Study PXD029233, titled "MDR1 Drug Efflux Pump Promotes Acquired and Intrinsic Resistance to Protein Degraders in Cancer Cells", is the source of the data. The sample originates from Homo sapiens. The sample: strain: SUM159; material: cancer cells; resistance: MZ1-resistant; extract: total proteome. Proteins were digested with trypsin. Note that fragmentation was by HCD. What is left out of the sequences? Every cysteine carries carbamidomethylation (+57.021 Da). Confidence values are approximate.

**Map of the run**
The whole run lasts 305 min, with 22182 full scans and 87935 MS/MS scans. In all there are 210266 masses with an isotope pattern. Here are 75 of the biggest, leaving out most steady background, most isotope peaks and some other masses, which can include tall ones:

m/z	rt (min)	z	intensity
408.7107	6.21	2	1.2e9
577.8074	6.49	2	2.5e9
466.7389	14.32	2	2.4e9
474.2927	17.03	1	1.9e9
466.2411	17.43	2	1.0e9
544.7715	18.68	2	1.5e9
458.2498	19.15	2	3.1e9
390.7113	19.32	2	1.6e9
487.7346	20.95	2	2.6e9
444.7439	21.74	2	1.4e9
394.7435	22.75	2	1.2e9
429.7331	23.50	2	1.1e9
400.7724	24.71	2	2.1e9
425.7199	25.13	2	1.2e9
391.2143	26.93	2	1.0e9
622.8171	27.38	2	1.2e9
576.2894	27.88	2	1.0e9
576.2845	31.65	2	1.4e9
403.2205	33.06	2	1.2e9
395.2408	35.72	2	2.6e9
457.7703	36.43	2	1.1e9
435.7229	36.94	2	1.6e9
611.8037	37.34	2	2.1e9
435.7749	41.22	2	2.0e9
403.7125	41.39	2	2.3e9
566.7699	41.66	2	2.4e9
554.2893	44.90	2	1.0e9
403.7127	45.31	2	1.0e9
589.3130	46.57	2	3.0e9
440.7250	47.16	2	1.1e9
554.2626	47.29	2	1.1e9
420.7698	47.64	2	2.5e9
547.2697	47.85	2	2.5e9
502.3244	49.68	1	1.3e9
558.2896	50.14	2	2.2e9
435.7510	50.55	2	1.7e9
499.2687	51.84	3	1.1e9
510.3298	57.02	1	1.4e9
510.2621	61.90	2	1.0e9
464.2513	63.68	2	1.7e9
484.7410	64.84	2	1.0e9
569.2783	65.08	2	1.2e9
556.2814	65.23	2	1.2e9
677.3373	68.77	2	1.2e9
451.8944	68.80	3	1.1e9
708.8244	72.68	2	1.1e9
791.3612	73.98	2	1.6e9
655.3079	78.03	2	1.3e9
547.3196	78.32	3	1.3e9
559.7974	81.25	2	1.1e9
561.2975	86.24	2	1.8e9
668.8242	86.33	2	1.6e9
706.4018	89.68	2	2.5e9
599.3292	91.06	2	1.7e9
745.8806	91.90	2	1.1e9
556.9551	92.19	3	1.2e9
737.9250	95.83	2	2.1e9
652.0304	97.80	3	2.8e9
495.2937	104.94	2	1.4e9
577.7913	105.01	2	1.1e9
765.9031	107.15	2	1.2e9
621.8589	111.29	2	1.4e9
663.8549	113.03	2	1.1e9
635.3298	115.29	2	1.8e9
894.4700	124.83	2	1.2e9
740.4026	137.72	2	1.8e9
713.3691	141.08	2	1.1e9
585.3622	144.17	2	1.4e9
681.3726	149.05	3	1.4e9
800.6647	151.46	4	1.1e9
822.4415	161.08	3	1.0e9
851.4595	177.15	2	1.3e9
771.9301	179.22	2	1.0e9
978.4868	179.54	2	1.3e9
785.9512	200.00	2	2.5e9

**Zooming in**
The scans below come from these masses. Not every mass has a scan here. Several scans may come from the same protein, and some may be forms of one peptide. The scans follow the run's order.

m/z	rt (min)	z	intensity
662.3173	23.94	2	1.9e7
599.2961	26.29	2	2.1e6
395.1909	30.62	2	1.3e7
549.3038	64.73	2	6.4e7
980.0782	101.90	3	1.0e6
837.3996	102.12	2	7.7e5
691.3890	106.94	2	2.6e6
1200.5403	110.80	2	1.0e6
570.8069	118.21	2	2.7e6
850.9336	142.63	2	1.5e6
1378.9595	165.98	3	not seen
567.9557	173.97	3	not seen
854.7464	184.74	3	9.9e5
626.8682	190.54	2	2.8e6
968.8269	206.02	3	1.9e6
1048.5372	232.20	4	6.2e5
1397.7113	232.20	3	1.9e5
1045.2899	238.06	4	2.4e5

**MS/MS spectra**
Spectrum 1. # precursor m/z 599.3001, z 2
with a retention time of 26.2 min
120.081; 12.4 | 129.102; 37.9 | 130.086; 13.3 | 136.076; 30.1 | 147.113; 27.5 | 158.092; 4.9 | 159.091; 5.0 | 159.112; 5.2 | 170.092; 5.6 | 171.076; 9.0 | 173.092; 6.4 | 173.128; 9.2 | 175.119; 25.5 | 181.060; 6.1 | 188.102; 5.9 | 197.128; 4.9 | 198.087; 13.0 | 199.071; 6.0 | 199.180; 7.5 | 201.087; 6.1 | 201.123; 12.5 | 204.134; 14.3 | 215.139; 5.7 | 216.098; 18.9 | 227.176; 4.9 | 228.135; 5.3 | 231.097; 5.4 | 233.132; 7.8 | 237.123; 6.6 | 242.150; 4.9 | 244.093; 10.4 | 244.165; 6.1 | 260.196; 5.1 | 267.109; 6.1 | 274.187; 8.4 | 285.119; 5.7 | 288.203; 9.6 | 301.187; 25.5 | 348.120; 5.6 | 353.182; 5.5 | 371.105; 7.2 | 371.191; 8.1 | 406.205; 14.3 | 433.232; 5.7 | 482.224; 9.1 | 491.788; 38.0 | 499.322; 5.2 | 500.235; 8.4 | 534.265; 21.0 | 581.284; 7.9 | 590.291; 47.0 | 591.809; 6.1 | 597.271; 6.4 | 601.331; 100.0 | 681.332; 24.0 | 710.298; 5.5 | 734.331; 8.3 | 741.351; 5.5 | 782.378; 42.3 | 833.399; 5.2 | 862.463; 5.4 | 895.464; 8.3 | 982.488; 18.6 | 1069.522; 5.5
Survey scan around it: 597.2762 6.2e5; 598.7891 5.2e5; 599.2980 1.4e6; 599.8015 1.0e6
Ions assigned: 175.119 y1 +R | 406.205 y4 +SGS | 534.265 y5 +Q | 681.332 y6 +F | 782.378 y7 +T | 895.464 y8 +I | 982.488 y9 +S | 1069.522 y10 +S | 216.098 b2 +QS | 158.092 y1-NH3 | 198.087 b2-H2O | 199.071 b2-NH3 | 285.119 b3-H2O | 500.235 b5-NH3 | 188.102 a2 | 590.291 precursor-H2O^2 | 120.081 Imm-F
Shortlist:
#1 QSSITFQSGSR: almost certain, 99%
Source protein: Keratin, type II cytoskeletal 75 (KRT75, O95678) (or a close relative), a common contaminant

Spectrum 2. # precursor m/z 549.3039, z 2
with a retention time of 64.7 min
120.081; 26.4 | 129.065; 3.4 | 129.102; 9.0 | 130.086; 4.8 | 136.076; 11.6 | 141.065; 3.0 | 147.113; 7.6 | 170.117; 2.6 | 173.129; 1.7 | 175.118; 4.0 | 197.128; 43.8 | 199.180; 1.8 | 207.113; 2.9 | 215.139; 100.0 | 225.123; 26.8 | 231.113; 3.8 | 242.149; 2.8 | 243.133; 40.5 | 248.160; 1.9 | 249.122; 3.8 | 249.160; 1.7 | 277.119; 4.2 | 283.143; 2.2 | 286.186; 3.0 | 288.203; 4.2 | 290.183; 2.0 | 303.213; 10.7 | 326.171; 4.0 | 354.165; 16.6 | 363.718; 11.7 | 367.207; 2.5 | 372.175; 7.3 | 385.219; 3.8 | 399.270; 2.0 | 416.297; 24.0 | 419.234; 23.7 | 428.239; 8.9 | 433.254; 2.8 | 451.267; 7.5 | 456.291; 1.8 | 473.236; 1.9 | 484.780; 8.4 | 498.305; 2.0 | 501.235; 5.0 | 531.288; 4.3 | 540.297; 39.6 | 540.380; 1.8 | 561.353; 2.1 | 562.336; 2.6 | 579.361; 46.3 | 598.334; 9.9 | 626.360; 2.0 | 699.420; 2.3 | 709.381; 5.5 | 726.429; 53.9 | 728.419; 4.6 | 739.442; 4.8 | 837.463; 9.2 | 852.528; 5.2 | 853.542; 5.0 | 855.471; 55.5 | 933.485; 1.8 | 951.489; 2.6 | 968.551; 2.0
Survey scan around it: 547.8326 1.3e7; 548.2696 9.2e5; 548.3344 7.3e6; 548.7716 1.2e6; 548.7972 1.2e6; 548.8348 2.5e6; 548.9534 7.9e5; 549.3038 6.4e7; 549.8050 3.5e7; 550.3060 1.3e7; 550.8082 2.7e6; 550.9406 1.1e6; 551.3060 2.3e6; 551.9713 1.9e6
Ions assigned: 147.113 y1 +K | 303.213 y2 +R | 416.297 y3 +L | 579.361 y4 +Y | 290.183 y4^2 | 726.429 y5 +F | 363.718 y5^2 | 855.471 y6 +E | 428.239 y6^2 | 968.551 y7 +L | 484.780 y7^2 | 243.133 b2 +EL | 372.175 b3 +E | 951.489 b7 | 129.102 y1-H2O | 130.086 y1-NH3 | 286.186 y2-NH3 | 399.270 y3-NH3 | 561.353 y4-H2O | 562.336 y4-NH3 | 837.463 y6-H2O | 419.234 y6-H2O^2 | 225.123 b2-H2O | 354.165 b3-H2O | 501.235 b4-H2O | 933.485 b7-H2O | 215.139 a2 | 540.297 precursor-H2O^2 | 249.122 EF-CO internal | 277.119 EF internal | 433.254 YLR internal | 120.081 Imm-F | 136.076 Imm-Y
Shortlist:
#1 ELEFYLRK: almost certain, 99%
Source protein: Small ribosomal subunit protein eS8 (RPS8, P62241)
Further peaks fit a co-eluting peptide: LEILQIHTK, charge 2, m/z 547.83; its peaks: 248.160 y2 | 385.219 y3 | 498.305 y4 | 626.360 y5 | 739.442 y6 | 852.528 y7

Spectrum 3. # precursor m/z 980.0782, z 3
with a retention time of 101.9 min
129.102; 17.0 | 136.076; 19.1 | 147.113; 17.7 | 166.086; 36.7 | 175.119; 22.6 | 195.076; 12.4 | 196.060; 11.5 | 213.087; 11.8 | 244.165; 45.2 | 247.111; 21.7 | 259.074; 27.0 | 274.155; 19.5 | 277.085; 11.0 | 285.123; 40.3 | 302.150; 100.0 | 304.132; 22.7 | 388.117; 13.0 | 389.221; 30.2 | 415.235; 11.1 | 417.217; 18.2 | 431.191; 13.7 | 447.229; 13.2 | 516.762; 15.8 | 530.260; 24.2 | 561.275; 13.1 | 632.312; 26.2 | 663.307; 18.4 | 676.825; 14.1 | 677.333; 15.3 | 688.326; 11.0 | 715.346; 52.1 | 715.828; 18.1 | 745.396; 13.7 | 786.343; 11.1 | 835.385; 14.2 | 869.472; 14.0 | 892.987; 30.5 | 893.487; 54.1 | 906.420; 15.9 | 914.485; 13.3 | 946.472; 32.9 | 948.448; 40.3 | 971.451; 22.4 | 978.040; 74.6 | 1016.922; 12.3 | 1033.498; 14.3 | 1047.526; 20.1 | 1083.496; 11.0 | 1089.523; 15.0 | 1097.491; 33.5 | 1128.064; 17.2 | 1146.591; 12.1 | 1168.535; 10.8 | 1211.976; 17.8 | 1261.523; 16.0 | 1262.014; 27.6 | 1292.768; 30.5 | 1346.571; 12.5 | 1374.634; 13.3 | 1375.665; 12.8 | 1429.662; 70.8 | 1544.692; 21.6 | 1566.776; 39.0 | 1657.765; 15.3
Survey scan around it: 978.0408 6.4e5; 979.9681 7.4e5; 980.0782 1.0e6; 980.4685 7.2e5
Ions assigned: 175.119 y1 +R | 1016.922 y17^2 | 1211.976 y20^2 +ENM(+15.99) | 1261.523 y21^2 +V | 1346.571 y23^2 +GI | 247.111 b2 +VM(+15.99) | 304.132 b3 +G | 417.217 b4 +I | 906.420 b8 | 389.221 a4 | 1262.014 y21^2 M+1
Shortlist:
#1 VM(+15.99)GIVENM(+15.99)SGFTCPHCTECTSVFSR: highly likely, 90%
Source protein: Cytosolic Fe-S cluster assembly factor NUBP2 (NUBP2, Q9Y5Y2)

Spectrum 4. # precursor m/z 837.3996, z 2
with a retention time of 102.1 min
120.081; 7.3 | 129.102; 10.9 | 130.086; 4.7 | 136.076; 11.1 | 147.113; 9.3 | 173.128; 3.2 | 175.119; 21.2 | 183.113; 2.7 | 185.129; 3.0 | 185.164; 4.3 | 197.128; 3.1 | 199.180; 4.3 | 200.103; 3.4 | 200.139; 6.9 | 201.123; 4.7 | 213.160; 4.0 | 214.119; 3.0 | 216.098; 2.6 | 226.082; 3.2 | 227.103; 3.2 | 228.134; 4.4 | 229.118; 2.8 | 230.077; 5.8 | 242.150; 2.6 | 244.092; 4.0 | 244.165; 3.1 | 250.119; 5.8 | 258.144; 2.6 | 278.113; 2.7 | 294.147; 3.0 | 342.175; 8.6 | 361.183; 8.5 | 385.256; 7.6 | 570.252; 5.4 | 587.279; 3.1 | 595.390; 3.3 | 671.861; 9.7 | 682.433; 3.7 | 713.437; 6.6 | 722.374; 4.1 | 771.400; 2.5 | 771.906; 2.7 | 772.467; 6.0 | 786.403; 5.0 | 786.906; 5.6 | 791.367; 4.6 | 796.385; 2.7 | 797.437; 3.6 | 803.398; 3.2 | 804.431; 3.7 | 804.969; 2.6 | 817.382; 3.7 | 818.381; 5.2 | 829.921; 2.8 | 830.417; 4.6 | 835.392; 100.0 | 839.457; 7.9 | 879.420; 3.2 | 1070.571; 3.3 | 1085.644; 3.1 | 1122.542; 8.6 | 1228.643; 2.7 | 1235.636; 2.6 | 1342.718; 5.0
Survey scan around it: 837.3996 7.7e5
Ions assigned: 175.119 y1 +R | 385.256 y3 +PL | 595.390 y5 +PL | 682.433 y6 +S | 797.437 y7 +D | 1070.571 y9 +CL | 1228.643 y11 +GT | 244.092 b2 +EN | 226.082 b2-H2O | 216.098 a2
Shortlist:
#1 ENNSGTCLDSPLPLR via the M+1 peak: more likely than not, 80%
#2 something else: less likely, 20%

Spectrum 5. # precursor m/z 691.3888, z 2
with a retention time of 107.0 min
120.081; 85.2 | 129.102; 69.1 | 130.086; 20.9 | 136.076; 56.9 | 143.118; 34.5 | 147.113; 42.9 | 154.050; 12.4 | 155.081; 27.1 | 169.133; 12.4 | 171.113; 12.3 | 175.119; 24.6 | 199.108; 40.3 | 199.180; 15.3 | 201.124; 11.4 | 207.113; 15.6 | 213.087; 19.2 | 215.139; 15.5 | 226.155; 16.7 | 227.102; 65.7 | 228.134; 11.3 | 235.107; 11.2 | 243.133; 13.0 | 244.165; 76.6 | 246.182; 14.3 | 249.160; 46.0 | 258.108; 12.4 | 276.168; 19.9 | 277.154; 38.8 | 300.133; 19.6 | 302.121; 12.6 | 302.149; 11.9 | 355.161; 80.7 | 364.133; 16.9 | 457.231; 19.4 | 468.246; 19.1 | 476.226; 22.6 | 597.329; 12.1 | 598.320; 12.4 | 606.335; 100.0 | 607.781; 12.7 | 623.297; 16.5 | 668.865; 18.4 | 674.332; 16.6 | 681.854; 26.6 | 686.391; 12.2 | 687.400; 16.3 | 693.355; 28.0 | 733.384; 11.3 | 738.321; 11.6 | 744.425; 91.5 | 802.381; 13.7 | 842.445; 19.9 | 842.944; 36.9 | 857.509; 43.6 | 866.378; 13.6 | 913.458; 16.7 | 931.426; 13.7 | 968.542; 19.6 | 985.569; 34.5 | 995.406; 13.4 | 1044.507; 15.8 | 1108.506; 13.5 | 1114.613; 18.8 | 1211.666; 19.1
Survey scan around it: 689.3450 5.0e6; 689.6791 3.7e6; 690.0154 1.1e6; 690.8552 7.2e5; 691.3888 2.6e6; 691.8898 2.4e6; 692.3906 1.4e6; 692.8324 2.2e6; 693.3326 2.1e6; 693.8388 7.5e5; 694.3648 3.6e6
Ions assigned: 147.113 y1 +K | 246.182 y2 +V | 687.400 y6 | 744.425 y7 +G | 857.509 y8 +I | 985.569 y9 +Q | 1114.613 y10 +E | 1211.666 y11 +P | 606.335 y11^2 | 171.113 b2 +GI | 129.102 y1-H2O | 130.086 y1-NH3 | 968.542 y9-NH3 | 597.329 y11-H2O^2 | 143.118 a2 | 355.161 PEQ internal | 468.246 IPEQ internal
Shortlist:
#1 GIPEQIGALQEVK: almost certain, 99%
Source protein: Volume-regulated anion channel subunit LRRC8E (LRRC8E, Q6NSJ5)

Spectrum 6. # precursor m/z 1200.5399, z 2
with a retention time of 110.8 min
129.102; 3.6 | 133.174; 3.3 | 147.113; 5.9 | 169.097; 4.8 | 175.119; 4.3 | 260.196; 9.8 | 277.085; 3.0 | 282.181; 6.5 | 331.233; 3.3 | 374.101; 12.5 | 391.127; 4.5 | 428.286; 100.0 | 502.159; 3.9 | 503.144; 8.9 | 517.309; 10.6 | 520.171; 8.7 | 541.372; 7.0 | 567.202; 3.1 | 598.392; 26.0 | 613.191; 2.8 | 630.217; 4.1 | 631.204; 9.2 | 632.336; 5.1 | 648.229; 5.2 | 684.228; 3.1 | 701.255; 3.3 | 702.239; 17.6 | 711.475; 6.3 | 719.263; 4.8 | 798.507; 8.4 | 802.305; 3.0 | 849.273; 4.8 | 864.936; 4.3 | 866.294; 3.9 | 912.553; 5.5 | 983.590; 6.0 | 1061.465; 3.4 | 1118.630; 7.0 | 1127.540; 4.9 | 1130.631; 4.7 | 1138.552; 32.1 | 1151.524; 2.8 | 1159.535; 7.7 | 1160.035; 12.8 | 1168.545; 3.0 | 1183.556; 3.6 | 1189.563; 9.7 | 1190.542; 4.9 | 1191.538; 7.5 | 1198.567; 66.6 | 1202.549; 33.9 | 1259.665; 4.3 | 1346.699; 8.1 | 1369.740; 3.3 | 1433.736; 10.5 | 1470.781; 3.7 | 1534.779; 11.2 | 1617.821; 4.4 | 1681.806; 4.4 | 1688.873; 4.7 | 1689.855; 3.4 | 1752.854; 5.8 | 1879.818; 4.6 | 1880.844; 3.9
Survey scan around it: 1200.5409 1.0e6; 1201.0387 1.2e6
Ions assigned: 147.113 y1 +K | 260.196 y2 +L | 331.233 y3 +A | 428.286 y4 +P | 541.372 y5 +L | 598.392 y6 +G | 711.475 y7 +L | 798.507 y8 +S | 912.553 y9 +N | 983.590 y10 +A | 1130.631 y11 +M(+15.99) | 1259.665 y12 +E | 1346.699 y13 +S | 1433.736 y14 +S | 1534.779 y15 +T | 866.294 b7 | 129.102 y1-H2O | 1369.740 y14-CH4SO | 1470.781 y15-CH4SO | 849.273 b7-NH3 | 1168.545 precursor-CH4SO^2 | 1191.538 precursor-H2O^2 | 282.181 LPA internal
Shortlist:
#1 QDMEQAM(+31.99)TSSEM(+15.99)ANSLGLPALK: more likely than not, 70%
#2 QDM(+31.99)EQAMTSSEM(+15.99)ANSLGLPALK: less likely, 20%
Source protein: ADP-ribosylation factor-like protein 1 (ARL1, P40616)

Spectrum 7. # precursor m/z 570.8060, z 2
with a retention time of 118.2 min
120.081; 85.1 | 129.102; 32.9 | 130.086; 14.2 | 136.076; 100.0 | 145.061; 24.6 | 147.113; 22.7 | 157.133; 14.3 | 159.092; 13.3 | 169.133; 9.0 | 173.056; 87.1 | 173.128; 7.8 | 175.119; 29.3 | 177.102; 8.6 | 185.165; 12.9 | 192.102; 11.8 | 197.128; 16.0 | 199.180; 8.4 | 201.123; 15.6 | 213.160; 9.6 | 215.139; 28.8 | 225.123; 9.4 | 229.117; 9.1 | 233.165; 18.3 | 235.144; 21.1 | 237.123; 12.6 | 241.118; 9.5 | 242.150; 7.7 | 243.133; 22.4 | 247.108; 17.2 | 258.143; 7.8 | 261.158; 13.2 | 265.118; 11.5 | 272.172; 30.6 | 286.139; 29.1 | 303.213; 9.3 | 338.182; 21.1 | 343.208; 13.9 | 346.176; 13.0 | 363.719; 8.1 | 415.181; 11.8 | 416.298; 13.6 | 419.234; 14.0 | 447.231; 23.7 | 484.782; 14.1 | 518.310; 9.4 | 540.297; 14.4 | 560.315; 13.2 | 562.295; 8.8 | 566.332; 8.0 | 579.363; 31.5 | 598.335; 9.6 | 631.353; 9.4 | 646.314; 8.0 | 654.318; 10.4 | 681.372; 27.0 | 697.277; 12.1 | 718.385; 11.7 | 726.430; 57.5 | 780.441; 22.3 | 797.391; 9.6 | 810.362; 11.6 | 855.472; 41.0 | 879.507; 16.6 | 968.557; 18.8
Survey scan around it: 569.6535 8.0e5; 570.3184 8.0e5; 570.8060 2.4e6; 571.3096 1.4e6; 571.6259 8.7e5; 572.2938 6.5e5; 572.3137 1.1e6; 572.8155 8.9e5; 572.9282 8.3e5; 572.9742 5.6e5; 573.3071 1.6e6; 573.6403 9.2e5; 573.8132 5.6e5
Compared with scan 2, the neutral mass is about 43.00 Da heavier. Shared peaks include scan 2's y2, y3, y4, y5, y5^2, y6, y7 and y7^2. Moved by the same mass: scan 2's b2 to 286.139, b3 to 415.181.
Ions assigned: 147.113 y1 +K | 303.213 y2 +R | 416.298 y3 +L | 579.363 y4 +Y | 726.430 y5 +F | 363.719 y5^2 | 855.472 y6 +E | 968.557 y7 +L | 484.782 y7^2 | 173.056 b1 +(+43.01)-E | 286.139 b2 +L | 415.181 b3 +E | 129.102 y1-H2O | 130.086 y1-NH3 | 419.234 y6-H2O^2 | 145.061 a1 | 258.143 a2 | 562.295 precursor-NH3^2 | 215.139 LE-CO internal | 225.123 LE-H2O internal | 243.133 LE internal | 120.081 Imm-F | 136.076 Imm-Y
Shortlist:
#1 (+43.01)-ELEFYLRK: highly likely, 90%
Source protein: Small ribosomal subunit protein eS8 (RPS8, P62241)

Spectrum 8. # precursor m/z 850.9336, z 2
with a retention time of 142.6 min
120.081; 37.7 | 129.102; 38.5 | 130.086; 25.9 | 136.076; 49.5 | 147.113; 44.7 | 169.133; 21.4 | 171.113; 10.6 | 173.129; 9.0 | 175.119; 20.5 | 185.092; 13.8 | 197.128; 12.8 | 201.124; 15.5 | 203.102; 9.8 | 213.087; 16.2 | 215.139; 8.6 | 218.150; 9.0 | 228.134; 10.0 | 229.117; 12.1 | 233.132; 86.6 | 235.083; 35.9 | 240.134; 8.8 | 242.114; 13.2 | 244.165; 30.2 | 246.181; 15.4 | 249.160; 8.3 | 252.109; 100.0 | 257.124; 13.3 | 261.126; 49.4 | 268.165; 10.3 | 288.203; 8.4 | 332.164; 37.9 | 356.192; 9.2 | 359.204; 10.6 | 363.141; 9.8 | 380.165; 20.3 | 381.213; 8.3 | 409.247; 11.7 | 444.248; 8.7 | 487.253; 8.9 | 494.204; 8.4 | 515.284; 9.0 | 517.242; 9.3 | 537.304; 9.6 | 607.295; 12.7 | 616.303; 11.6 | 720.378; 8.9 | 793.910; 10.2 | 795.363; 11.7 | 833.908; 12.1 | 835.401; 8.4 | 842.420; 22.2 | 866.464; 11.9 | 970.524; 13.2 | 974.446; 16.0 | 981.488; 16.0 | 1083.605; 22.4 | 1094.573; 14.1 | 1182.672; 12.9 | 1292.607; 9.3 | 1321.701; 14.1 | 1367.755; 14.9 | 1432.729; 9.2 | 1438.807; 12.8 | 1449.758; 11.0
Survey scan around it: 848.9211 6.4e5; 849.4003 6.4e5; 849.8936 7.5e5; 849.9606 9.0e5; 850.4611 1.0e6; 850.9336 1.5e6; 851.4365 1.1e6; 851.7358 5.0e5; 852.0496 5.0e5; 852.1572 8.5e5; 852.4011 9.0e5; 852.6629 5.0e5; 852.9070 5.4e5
Ions assigned: 147.113 y1 +K | 246.181 y2 +V | 409.247 y3 +Y | 537.304 y4 +Q | 866.464 y7 +SLE | 981.488 y8 +D | 1094.573 y9 +L | 1321.701 y11 +NL | 1449.758 y12 +Q | 793.910 y13^2 +H | 252.109 b2 +NH | 380.165 b3 +Q | 607.295 b5 +NL | 720.378 b6 +L | 835.401 b7 +D | 129.102 y1-H2O | 130.086 y1-NH3 | 1432.729 y12-NH3 | 235.083 b2-NH3 | 363.141 b3-NH3 | 842.420 precursor-NH3^2 | 173.129 SL-CO internal | 201.124 SL internal | 228.134 NL internal | 229.117 LD internal | 356.192 QNL internal | 136.076 Imm-Y
Shortlist:
#1 NHQNLLDSLEQYVK: almost certain, 99%
Source protein: Ubiquitin carboxyl-terminal hydrolase 9X (USP9X, Q93008)

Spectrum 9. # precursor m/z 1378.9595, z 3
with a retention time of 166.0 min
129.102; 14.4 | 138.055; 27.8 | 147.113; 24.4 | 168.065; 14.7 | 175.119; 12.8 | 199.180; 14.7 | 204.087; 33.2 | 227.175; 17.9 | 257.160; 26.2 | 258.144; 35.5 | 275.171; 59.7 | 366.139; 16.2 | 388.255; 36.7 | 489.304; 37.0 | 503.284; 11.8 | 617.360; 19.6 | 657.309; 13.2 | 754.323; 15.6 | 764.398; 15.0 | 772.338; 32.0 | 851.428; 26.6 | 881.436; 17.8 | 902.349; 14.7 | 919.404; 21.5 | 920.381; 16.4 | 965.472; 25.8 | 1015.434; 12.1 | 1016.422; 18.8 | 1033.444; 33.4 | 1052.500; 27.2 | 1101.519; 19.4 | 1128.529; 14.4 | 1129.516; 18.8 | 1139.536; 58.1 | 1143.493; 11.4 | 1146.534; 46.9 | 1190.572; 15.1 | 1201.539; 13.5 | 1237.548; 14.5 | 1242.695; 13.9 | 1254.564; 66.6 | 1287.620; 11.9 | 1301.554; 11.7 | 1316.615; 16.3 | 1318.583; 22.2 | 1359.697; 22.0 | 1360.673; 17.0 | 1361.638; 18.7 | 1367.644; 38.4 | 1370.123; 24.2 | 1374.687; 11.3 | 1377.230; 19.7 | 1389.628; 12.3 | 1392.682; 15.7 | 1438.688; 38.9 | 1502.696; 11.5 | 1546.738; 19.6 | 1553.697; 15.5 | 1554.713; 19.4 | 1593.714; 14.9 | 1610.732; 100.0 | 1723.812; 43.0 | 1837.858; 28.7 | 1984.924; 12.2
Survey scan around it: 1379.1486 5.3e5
Ions assigned: 147.113 y1 +K | 275.171 y2 +Q | 388.255 y3 +I | 503.284 y4 +D | 881.436 y7 +SYQ | 1101.519 y9 +GY | 1316.615 y11 +SQ | 1301.554 b15 | 129.102 y1-H2O | 257.160 y2-H2O | 258.144 y2-NH3
Shortlist:
#1 AGSCQQGSGPAASAATASPQLSSEIENLM(+15.99)SQGYSYQDIQK via the M+1 peak: about even, 45%
#2 AGSCQQGSGPAASAATASPQLSSEIEN(+0.98)LM(+15.99)SQGYSYQDIQK: less likely, 10%
#3 something else: about even, 45%
Source protein: E3 ubiquitin-protein ligase CBL (CBL, P22681), if the peptide is right

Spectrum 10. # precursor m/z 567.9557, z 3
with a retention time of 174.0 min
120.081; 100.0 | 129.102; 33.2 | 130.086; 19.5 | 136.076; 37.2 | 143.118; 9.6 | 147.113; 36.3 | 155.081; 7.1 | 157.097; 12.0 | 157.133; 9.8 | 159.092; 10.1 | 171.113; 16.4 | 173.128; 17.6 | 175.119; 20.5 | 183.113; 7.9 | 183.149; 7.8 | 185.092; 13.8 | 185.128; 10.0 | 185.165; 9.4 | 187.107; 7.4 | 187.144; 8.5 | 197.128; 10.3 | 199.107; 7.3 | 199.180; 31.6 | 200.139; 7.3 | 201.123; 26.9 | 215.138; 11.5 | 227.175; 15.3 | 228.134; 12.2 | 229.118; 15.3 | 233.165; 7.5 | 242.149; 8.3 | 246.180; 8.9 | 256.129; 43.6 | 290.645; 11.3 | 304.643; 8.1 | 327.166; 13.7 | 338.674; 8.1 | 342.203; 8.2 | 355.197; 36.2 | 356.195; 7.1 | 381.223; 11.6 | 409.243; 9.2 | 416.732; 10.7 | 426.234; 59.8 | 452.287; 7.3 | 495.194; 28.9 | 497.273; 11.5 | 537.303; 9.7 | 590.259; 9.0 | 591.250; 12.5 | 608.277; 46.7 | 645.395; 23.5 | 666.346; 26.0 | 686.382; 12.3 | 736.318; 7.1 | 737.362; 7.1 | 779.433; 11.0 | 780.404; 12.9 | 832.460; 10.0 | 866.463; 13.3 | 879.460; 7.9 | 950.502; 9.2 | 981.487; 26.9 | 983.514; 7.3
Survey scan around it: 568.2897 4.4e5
Compared with scan 8, the neutral mass is about 0.99 Da heavier. Shared peaks include scan 8's y1, y2, y3, y4, y7 and y8. Moved by the same mass: scan 8's b5 to 608.277.
Ions assigned: 147.113 y1 +K | 246.180 y2 +V | 409.243 y3 +Y | 537.303 y4 +Q | 666.346 y5 +E | 779.433 y6 +L | 866.463 y7 +S | 981.487 y8 +D | 495.194 b4 | 608.277 b5 +L | 304.643 b5^2 | 129.102 y1-H2O | 130.086 y1-NH3 | 591.250 b5-NH3 | 342.203 LLD internal | 356.195 QNL internal | 136.076 Imm-Y
Shortlist:
#1 N(+0.98)HQNLLDSLEQYVK: more likely than not, 70%
#2 NHQN(+0.98)LLDSLEQYVK: less likely, 25%
Source protein: Ubiquitin carboxyl-terminal hydrolase 9X (USP9X, Q93008)

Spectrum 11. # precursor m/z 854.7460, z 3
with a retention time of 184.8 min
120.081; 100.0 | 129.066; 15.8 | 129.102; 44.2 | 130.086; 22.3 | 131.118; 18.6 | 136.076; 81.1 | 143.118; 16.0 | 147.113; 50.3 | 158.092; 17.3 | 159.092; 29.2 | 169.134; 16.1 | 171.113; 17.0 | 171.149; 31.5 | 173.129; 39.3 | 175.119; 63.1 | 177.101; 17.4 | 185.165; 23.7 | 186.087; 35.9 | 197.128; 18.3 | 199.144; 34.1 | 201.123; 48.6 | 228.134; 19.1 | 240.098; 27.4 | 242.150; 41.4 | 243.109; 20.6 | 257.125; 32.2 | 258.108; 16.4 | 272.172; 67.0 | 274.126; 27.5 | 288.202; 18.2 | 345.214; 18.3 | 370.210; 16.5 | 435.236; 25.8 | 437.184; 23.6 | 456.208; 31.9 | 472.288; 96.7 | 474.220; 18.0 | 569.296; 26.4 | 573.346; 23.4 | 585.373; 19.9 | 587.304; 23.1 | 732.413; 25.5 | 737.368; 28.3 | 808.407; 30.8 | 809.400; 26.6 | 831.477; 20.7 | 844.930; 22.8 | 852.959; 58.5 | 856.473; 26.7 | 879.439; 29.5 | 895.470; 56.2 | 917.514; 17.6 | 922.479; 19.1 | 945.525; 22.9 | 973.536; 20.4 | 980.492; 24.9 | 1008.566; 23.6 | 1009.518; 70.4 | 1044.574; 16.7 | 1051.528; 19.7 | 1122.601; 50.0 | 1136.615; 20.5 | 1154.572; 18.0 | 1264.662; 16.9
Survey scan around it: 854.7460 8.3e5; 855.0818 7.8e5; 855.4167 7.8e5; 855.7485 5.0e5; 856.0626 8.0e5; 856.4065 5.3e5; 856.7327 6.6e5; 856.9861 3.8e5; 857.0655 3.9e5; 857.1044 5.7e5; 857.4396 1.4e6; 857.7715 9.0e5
Ions assigned: 175.119 y1 +R | 288.202 y2 +I | 472.288 y4 +PS | 585.373 y5 +I | 732.413 y6 +M(+15.99) | 895.470 y7 +Y | 1008.566 y8 +L | 1136.615 y9 +Q | 1264.662 y10 +Q | 186.087 b2 +NA | 243.109 b3 +G | 228.134 y4-NH3^2 | 831.477 y7-CH4SO | 158.092 a2 | 370.210 IQQ internal | 136.076 Imm-Y
Shortlist:
#1 NAGATCYM(+15.99)NSVIQQLYM(+15.99)IPSIR: almost certain, 99%
Source protein: Ubiquitin carboxyl-terminal hydrolase 9X (USP9X, Q93008) (or a close relative)

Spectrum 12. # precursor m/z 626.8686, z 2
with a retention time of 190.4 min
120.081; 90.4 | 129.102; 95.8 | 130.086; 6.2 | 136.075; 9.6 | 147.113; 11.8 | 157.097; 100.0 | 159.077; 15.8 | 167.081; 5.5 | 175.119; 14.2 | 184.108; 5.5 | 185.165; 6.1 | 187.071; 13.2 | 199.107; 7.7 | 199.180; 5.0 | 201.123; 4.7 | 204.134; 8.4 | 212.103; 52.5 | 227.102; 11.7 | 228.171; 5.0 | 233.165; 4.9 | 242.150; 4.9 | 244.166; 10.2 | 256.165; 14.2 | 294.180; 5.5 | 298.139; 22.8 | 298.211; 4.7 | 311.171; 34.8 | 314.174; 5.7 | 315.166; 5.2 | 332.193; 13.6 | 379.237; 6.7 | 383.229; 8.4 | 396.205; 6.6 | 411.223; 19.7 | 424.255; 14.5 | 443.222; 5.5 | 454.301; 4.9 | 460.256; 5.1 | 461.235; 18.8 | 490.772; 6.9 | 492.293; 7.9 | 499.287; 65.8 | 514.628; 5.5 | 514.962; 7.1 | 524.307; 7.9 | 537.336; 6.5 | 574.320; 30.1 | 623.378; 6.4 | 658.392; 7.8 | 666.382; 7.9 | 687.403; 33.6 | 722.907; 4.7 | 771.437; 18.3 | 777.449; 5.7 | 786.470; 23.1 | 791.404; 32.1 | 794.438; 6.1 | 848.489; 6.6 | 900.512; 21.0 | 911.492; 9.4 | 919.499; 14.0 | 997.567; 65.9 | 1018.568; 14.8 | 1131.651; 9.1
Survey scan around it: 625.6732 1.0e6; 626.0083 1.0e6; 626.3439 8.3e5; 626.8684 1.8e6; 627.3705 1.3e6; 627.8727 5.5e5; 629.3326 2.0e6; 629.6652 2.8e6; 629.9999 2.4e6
Ions assigned: 147.113 y1 +K | 204.134 y2 +G | 332.193 y3 +Q | 461.235 y4 +E | 574.320 y5 +L | 687.403 y6 +L | 786.470 y7 +V | 900.512 y8 +N | 997.567 y9 +P | 499.287 y9^2 | 157.097 b1 +(+43.01)-I | 256.165 b2 +V | 130.086 y1-NH3 | 315.166 y3-NH3 | 443.222 y4-H2O | 490.772 y9-NH3^2 | 129.102 a1 | 228.171 a2 | 184.108 PN-CO internal | 212.103 PN internal | 311.171 VPN internal | 424.255 PNVL internal | 537.336 PNVLL internal | 666.382 PNVLLE internal
Shortlist:
#1 (+43.01)-IVPNVLLEQGK: highly likely, 90%
Source protein: Citrate synthase, mitochondrial (CS, O75390)

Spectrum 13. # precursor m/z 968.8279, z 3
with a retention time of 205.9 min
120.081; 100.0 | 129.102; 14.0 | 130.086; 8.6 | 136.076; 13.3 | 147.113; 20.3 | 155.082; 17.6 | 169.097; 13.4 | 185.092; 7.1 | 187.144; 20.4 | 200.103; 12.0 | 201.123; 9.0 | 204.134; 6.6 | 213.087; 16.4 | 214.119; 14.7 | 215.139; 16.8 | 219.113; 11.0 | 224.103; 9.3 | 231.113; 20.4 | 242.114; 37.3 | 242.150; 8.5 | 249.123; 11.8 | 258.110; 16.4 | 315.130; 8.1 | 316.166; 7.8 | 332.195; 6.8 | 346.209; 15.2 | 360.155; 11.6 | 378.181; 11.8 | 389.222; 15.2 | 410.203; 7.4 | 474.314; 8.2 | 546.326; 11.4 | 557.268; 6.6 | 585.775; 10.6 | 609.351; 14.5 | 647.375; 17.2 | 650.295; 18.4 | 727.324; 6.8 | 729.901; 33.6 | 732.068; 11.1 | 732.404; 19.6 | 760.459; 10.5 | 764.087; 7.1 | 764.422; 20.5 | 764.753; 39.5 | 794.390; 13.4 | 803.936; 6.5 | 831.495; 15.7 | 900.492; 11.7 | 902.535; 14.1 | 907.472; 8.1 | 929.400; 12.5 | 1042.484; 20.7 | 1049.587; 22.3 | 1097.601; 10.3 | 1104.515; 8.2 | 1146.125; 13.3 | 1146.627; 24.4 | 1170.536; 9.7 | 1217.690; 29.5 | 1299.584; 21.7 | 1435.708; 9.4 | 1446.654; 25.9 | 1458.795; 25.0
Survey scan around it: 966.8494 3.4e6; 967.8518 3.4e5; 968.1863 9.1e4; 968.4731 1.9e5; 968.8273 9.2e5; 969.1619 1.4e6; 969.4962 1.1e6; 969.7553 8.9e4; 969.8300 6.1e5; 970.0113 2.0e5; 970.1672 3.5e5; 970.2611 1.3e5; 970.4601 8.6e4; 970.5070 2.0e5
Ions assigned: 147.113 y1 +K | 346.209 y3 +AQ | 546.326 y5 +SI | 647.375 y6 +T | 760.459 y7 +L | 831.495 y8 +A | 902.535 y9 +A | 1217.690 y12 +PAF | 609.351 y12^2 | 1458.795 y15 +PGS | 729.901 y15^2 | 215.139 b2 +TL | 929.400 b8 | 1042.484 b9 +I | 1170.536 b10 +Q | 585.775 b10^2 | 1299.584 b11 +E | 650.295 b11^2 | 1446.654 b12 +F | 129.102 y1-H2O | 130.086 y1-NH3 | 187.144 a2 | 155.082 PG internal | 169.097 PA internal | 185.092 SP internal | 200.103 AQ internal | 201.123 SI internal | 219.113 AF internal | 224.103 PGS-H2O internal | 242.114 PGS internal | 242.150 IQ internal | 258.110 QE internal | 316.166 PAF internal | 389.222 FIQ internal | 410.203 PGSPA internal | 557.268 PGSPAF internal | 120.081 Imm-F
Shortlist:
#1 TLEEGHDFIQEFPGSPAFAALTSIAQK: highly likely, 90%
Source protein: Cytosolic Fe-S cluster assembly factor NUBP2 (NUBP2, Q9Y5Y2)

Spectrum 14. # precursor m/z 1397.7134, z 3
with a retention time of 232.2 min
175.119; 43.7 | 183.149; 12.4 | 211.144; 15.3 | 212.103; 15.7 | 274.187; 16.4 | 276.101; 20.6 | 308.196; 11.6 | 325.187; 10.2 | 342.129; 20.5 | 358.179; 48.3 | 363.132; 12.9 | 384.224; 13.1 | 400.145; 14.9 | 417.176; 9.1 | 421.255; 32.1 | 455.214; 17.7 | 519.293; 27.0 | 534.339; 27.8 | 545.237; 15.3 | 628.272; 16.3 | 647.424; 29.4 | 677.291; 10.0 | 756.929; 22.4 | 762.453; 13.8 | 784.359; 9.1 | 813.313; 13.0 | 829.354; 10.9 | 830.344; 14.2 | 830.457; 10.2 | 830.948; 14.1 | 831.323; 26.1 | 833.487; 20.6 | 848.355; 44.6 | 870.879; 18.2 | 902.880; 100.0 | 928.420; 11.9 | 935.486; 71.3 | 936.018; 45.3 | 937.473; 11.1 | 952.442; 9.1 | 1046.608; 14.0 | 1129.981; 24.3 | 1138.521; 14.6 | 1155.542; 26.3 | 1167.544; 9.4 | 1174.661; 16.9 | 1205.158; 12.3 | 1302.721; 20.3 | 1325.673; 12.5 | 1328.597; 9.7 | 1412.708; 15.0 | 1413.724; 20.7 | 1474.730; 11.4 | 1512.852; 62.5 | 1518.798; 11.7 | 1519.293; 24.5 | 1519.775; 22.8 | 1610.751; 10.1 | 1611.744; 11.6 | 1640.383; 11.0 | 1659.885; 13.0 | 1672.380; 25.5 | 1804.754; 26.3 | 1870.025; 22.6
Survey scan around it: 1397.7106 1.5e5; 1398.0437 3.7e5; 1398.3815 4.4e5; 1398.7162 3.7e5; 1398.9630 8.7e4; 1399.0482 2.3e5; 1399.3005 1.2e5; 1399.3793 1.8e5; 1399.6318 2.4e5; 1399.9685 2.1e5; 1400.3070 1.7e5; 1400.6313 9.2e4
Ions assigned: 175.119 y1 +R | 274.187 y2 +V | 421.255 y3 +F | 534.339 y4 +L | 647.424 y5 +I | 762.453 y6 +D | 833.487 y7 +A | 1046.608 y9 +NV | 1174.661 y10 +Q | 1302.721 y11 +Q | 1512.852 y13 +PI | 756.929 y13^2 | 1659.885 y14 +M(+15.99) | 1870.025 y16 +PI | 1205.158 y21^2 | 1672.380 y30^2 | 276.101 b2 +M(+15.99)Q | 363.132 b3 +S | 677.291 b6 +SIN | 848.355 b8 +GN | 1155.542 b11 +PPL | 1610.751 b15 | 1640.383 y30-CH4SO^2 | 212.103 b2-CH4SO | 545.237 b5-H2O | 784.359 b8-CH4SO | 830.344 b8-H2O | 831.323 b8-NH3 | 1138.521 b11-NH3 | 183.149 PL-CO internal | 211.144 PL internal | 308.196 PPL internal | 325.187 LPN internal | 358.179 PIM(+15.99) internal | 417.176 PFGD internal | 519.293 PPLPN internal | 628.272 PNPFGD internal | 1611.744 b15 M+1
Shortlist:
#1 M(+15.99)QSSINGNPPLPNPFGDPNLSQPIM(+15.99)PIQQNVADILFVR: almost certain, 99%
Source protein: Ubiquitin carboxyl-terminal hydrolase 9X (USP9X, Q93008)

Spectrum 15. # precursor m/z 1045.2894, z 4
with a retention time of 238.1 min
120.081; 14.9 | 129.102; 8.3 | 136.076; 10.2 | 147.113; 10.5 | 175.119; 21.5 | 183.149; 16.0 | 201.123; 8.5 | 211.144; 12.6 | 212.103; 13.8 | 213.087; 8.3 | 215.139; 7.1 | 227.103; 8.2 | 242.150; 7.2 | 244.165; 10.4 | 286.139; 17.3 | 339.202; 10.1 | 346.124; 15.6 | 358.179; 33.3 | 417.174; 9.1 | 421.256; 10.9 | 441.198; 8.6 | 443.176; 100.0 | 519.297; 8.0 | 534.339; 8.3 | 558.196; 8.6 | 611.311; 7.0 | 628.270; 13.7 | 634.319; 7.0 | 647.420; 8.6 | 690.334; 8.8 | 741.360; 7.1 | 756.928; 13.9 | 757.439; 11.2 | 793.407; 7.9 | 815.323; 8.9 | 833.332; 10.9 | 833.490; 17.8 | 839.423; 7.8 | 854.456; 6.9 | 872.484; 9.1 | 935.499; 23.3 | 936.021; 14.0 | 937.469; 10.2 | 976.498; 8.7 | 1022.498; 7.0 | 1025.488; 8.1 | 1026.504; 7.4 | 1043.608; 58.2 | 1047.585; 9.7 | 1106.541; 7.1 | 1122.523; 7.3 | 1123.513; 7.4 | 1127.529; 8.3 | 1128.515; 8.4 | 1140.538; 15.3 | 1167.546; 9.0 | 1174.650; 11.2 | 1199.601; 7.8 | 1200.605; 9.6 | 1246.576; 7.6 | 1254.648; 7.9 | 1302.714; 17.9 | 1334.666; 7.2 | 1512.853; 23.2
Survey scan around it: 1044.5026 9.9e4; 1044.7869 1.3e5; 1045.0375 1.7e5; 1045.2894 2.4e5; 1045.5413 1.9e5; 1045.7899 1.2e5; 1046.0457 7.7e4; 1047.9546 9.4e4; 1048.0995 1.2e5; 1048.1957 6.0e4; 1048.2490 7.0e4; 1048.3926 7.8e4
Ions assigned: 175.119 y1 +R | 421.256 y3 +FV | 534.339 y4 +L | 647.420 y5 +I | 833.490 y7 +AD | 1174.650 y10 +QNV | 1302.714 y11 +Q | 1512.853 y13 +PI | 756.928 y13^2 | 935.499 y16^2 +PIM(+15.99) | 833.332 b8 | 1140.538 b11 +PPL | 815.323 b8-H2O | 1122.523 b11-H2O | 1123.513 b11-NH3 | 286.139 IN(+0.98)G internal | 339.202 QPI internal | 358.179 PIM(+15.99) internal | 417.174 PFGD internal | 628.270 PNPFGD internal | 120.081 Imm-F
Shortlist:
#1 MQSSIN(+0.98)GNPPLPNPFGDPNLSQPIM(+15.99)PIQQNVADILFVR via the M+2 peak: more likely than not, 70%
#2 MQSSINGN(+0.98)PPLPNPFGDPNLSQPIM(+15.99)PIQQNVADILFVR via the M+2 peak: less likely, 10%
#3 something else: less likely, 20%
Source protein: Ubiquitin carboxyl-terminal hydrolase 9X (USP9X, Q93008)

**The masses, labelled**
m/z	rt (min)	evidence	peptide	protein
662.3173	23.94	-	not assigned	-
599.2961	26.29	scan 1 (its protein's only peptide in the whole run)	QSSITFQSGSR	KRT75 (or a close relative), a contaminant (rests on one peptide)
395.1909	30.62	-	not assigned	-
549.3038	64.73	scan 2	ELEFYLRK	RPS8
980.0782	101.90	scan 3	VM(+15.99)GIVENM(+15.99)SGFTCPHCTECTSVFSR	NUBP2
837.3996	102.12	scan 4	ENNSGTCLDSPLPLR via the M+1 peak (uncertain)	-
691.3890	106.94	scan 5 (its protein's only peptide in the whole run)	GIPEQIGALQEVK	LRRC8E (rests on one peptide)
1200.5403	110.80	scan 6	QDMEQAM(+31.99)TSSEM(+15.99)ANSLGLPALK (site uncertain)	ARL1
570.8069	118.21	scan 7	(+43.01)-ELEFYLRK	RPS8
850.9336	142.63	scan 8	NHQNLLDSLEQYVK	USP9X
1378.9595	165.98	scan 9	AGSCQQGSGPAASAATASPQLSSEIENLM(+15.99)SQGYSYQDIQK via the M+1 peak (only a guess)	CBL, if the peptide is right
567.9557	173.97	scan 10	N(+0.98)HQNLLDSLEQYVK (site uncertain)	USP9X
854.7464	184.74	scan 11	NAGATCYM(+15.99)NSVIQQLYM(+15.99)IPSIR	USP9X (or a close relative)
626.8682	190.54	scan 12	(+43.01)-IVPNVLLEQGK	CS
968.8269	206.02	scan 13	TLEEGHDFIQEFPGSPAFAALTSIAQK	NUBP2
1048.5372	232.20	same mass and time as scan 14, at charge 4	M(+15.99)QSSINGNPPLPNPFGDPNLSQPIM(+15.99)PIQQNVADILFVR	USP9X
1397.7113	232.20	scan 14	M(+15.99)QSSINGNPPLPNPFGDPNLSQPIM(+15.99)PIQQNVADILFVR	USP9X
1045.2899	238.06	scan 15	MQSSIN(+0.98)GNPPLPNPFGDPNLSQPIM(+15.99)PIQQNVADILFVR via the M+2 peak (uncertain)	USP9X

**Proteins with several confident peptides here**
- Scans 3 and 13: 2 peptides of Cytosolic Fe-S cluster assembly factor NUBP2 (NUBP2, Q9Y5Y2). These scans cover residues 184-208 and 235-261 of its 271 residues.
- Scans 8, 10, 11, 14 and 15: 3 peptides of Ubiquitin carboxyl-terminal hydrolase 9X (USP9X, Q93008). These scans cover residues 1561-1582, 1746-1759 and 2245-2282 of its 2554 residues. 1 of the peptides could also come from a close relative.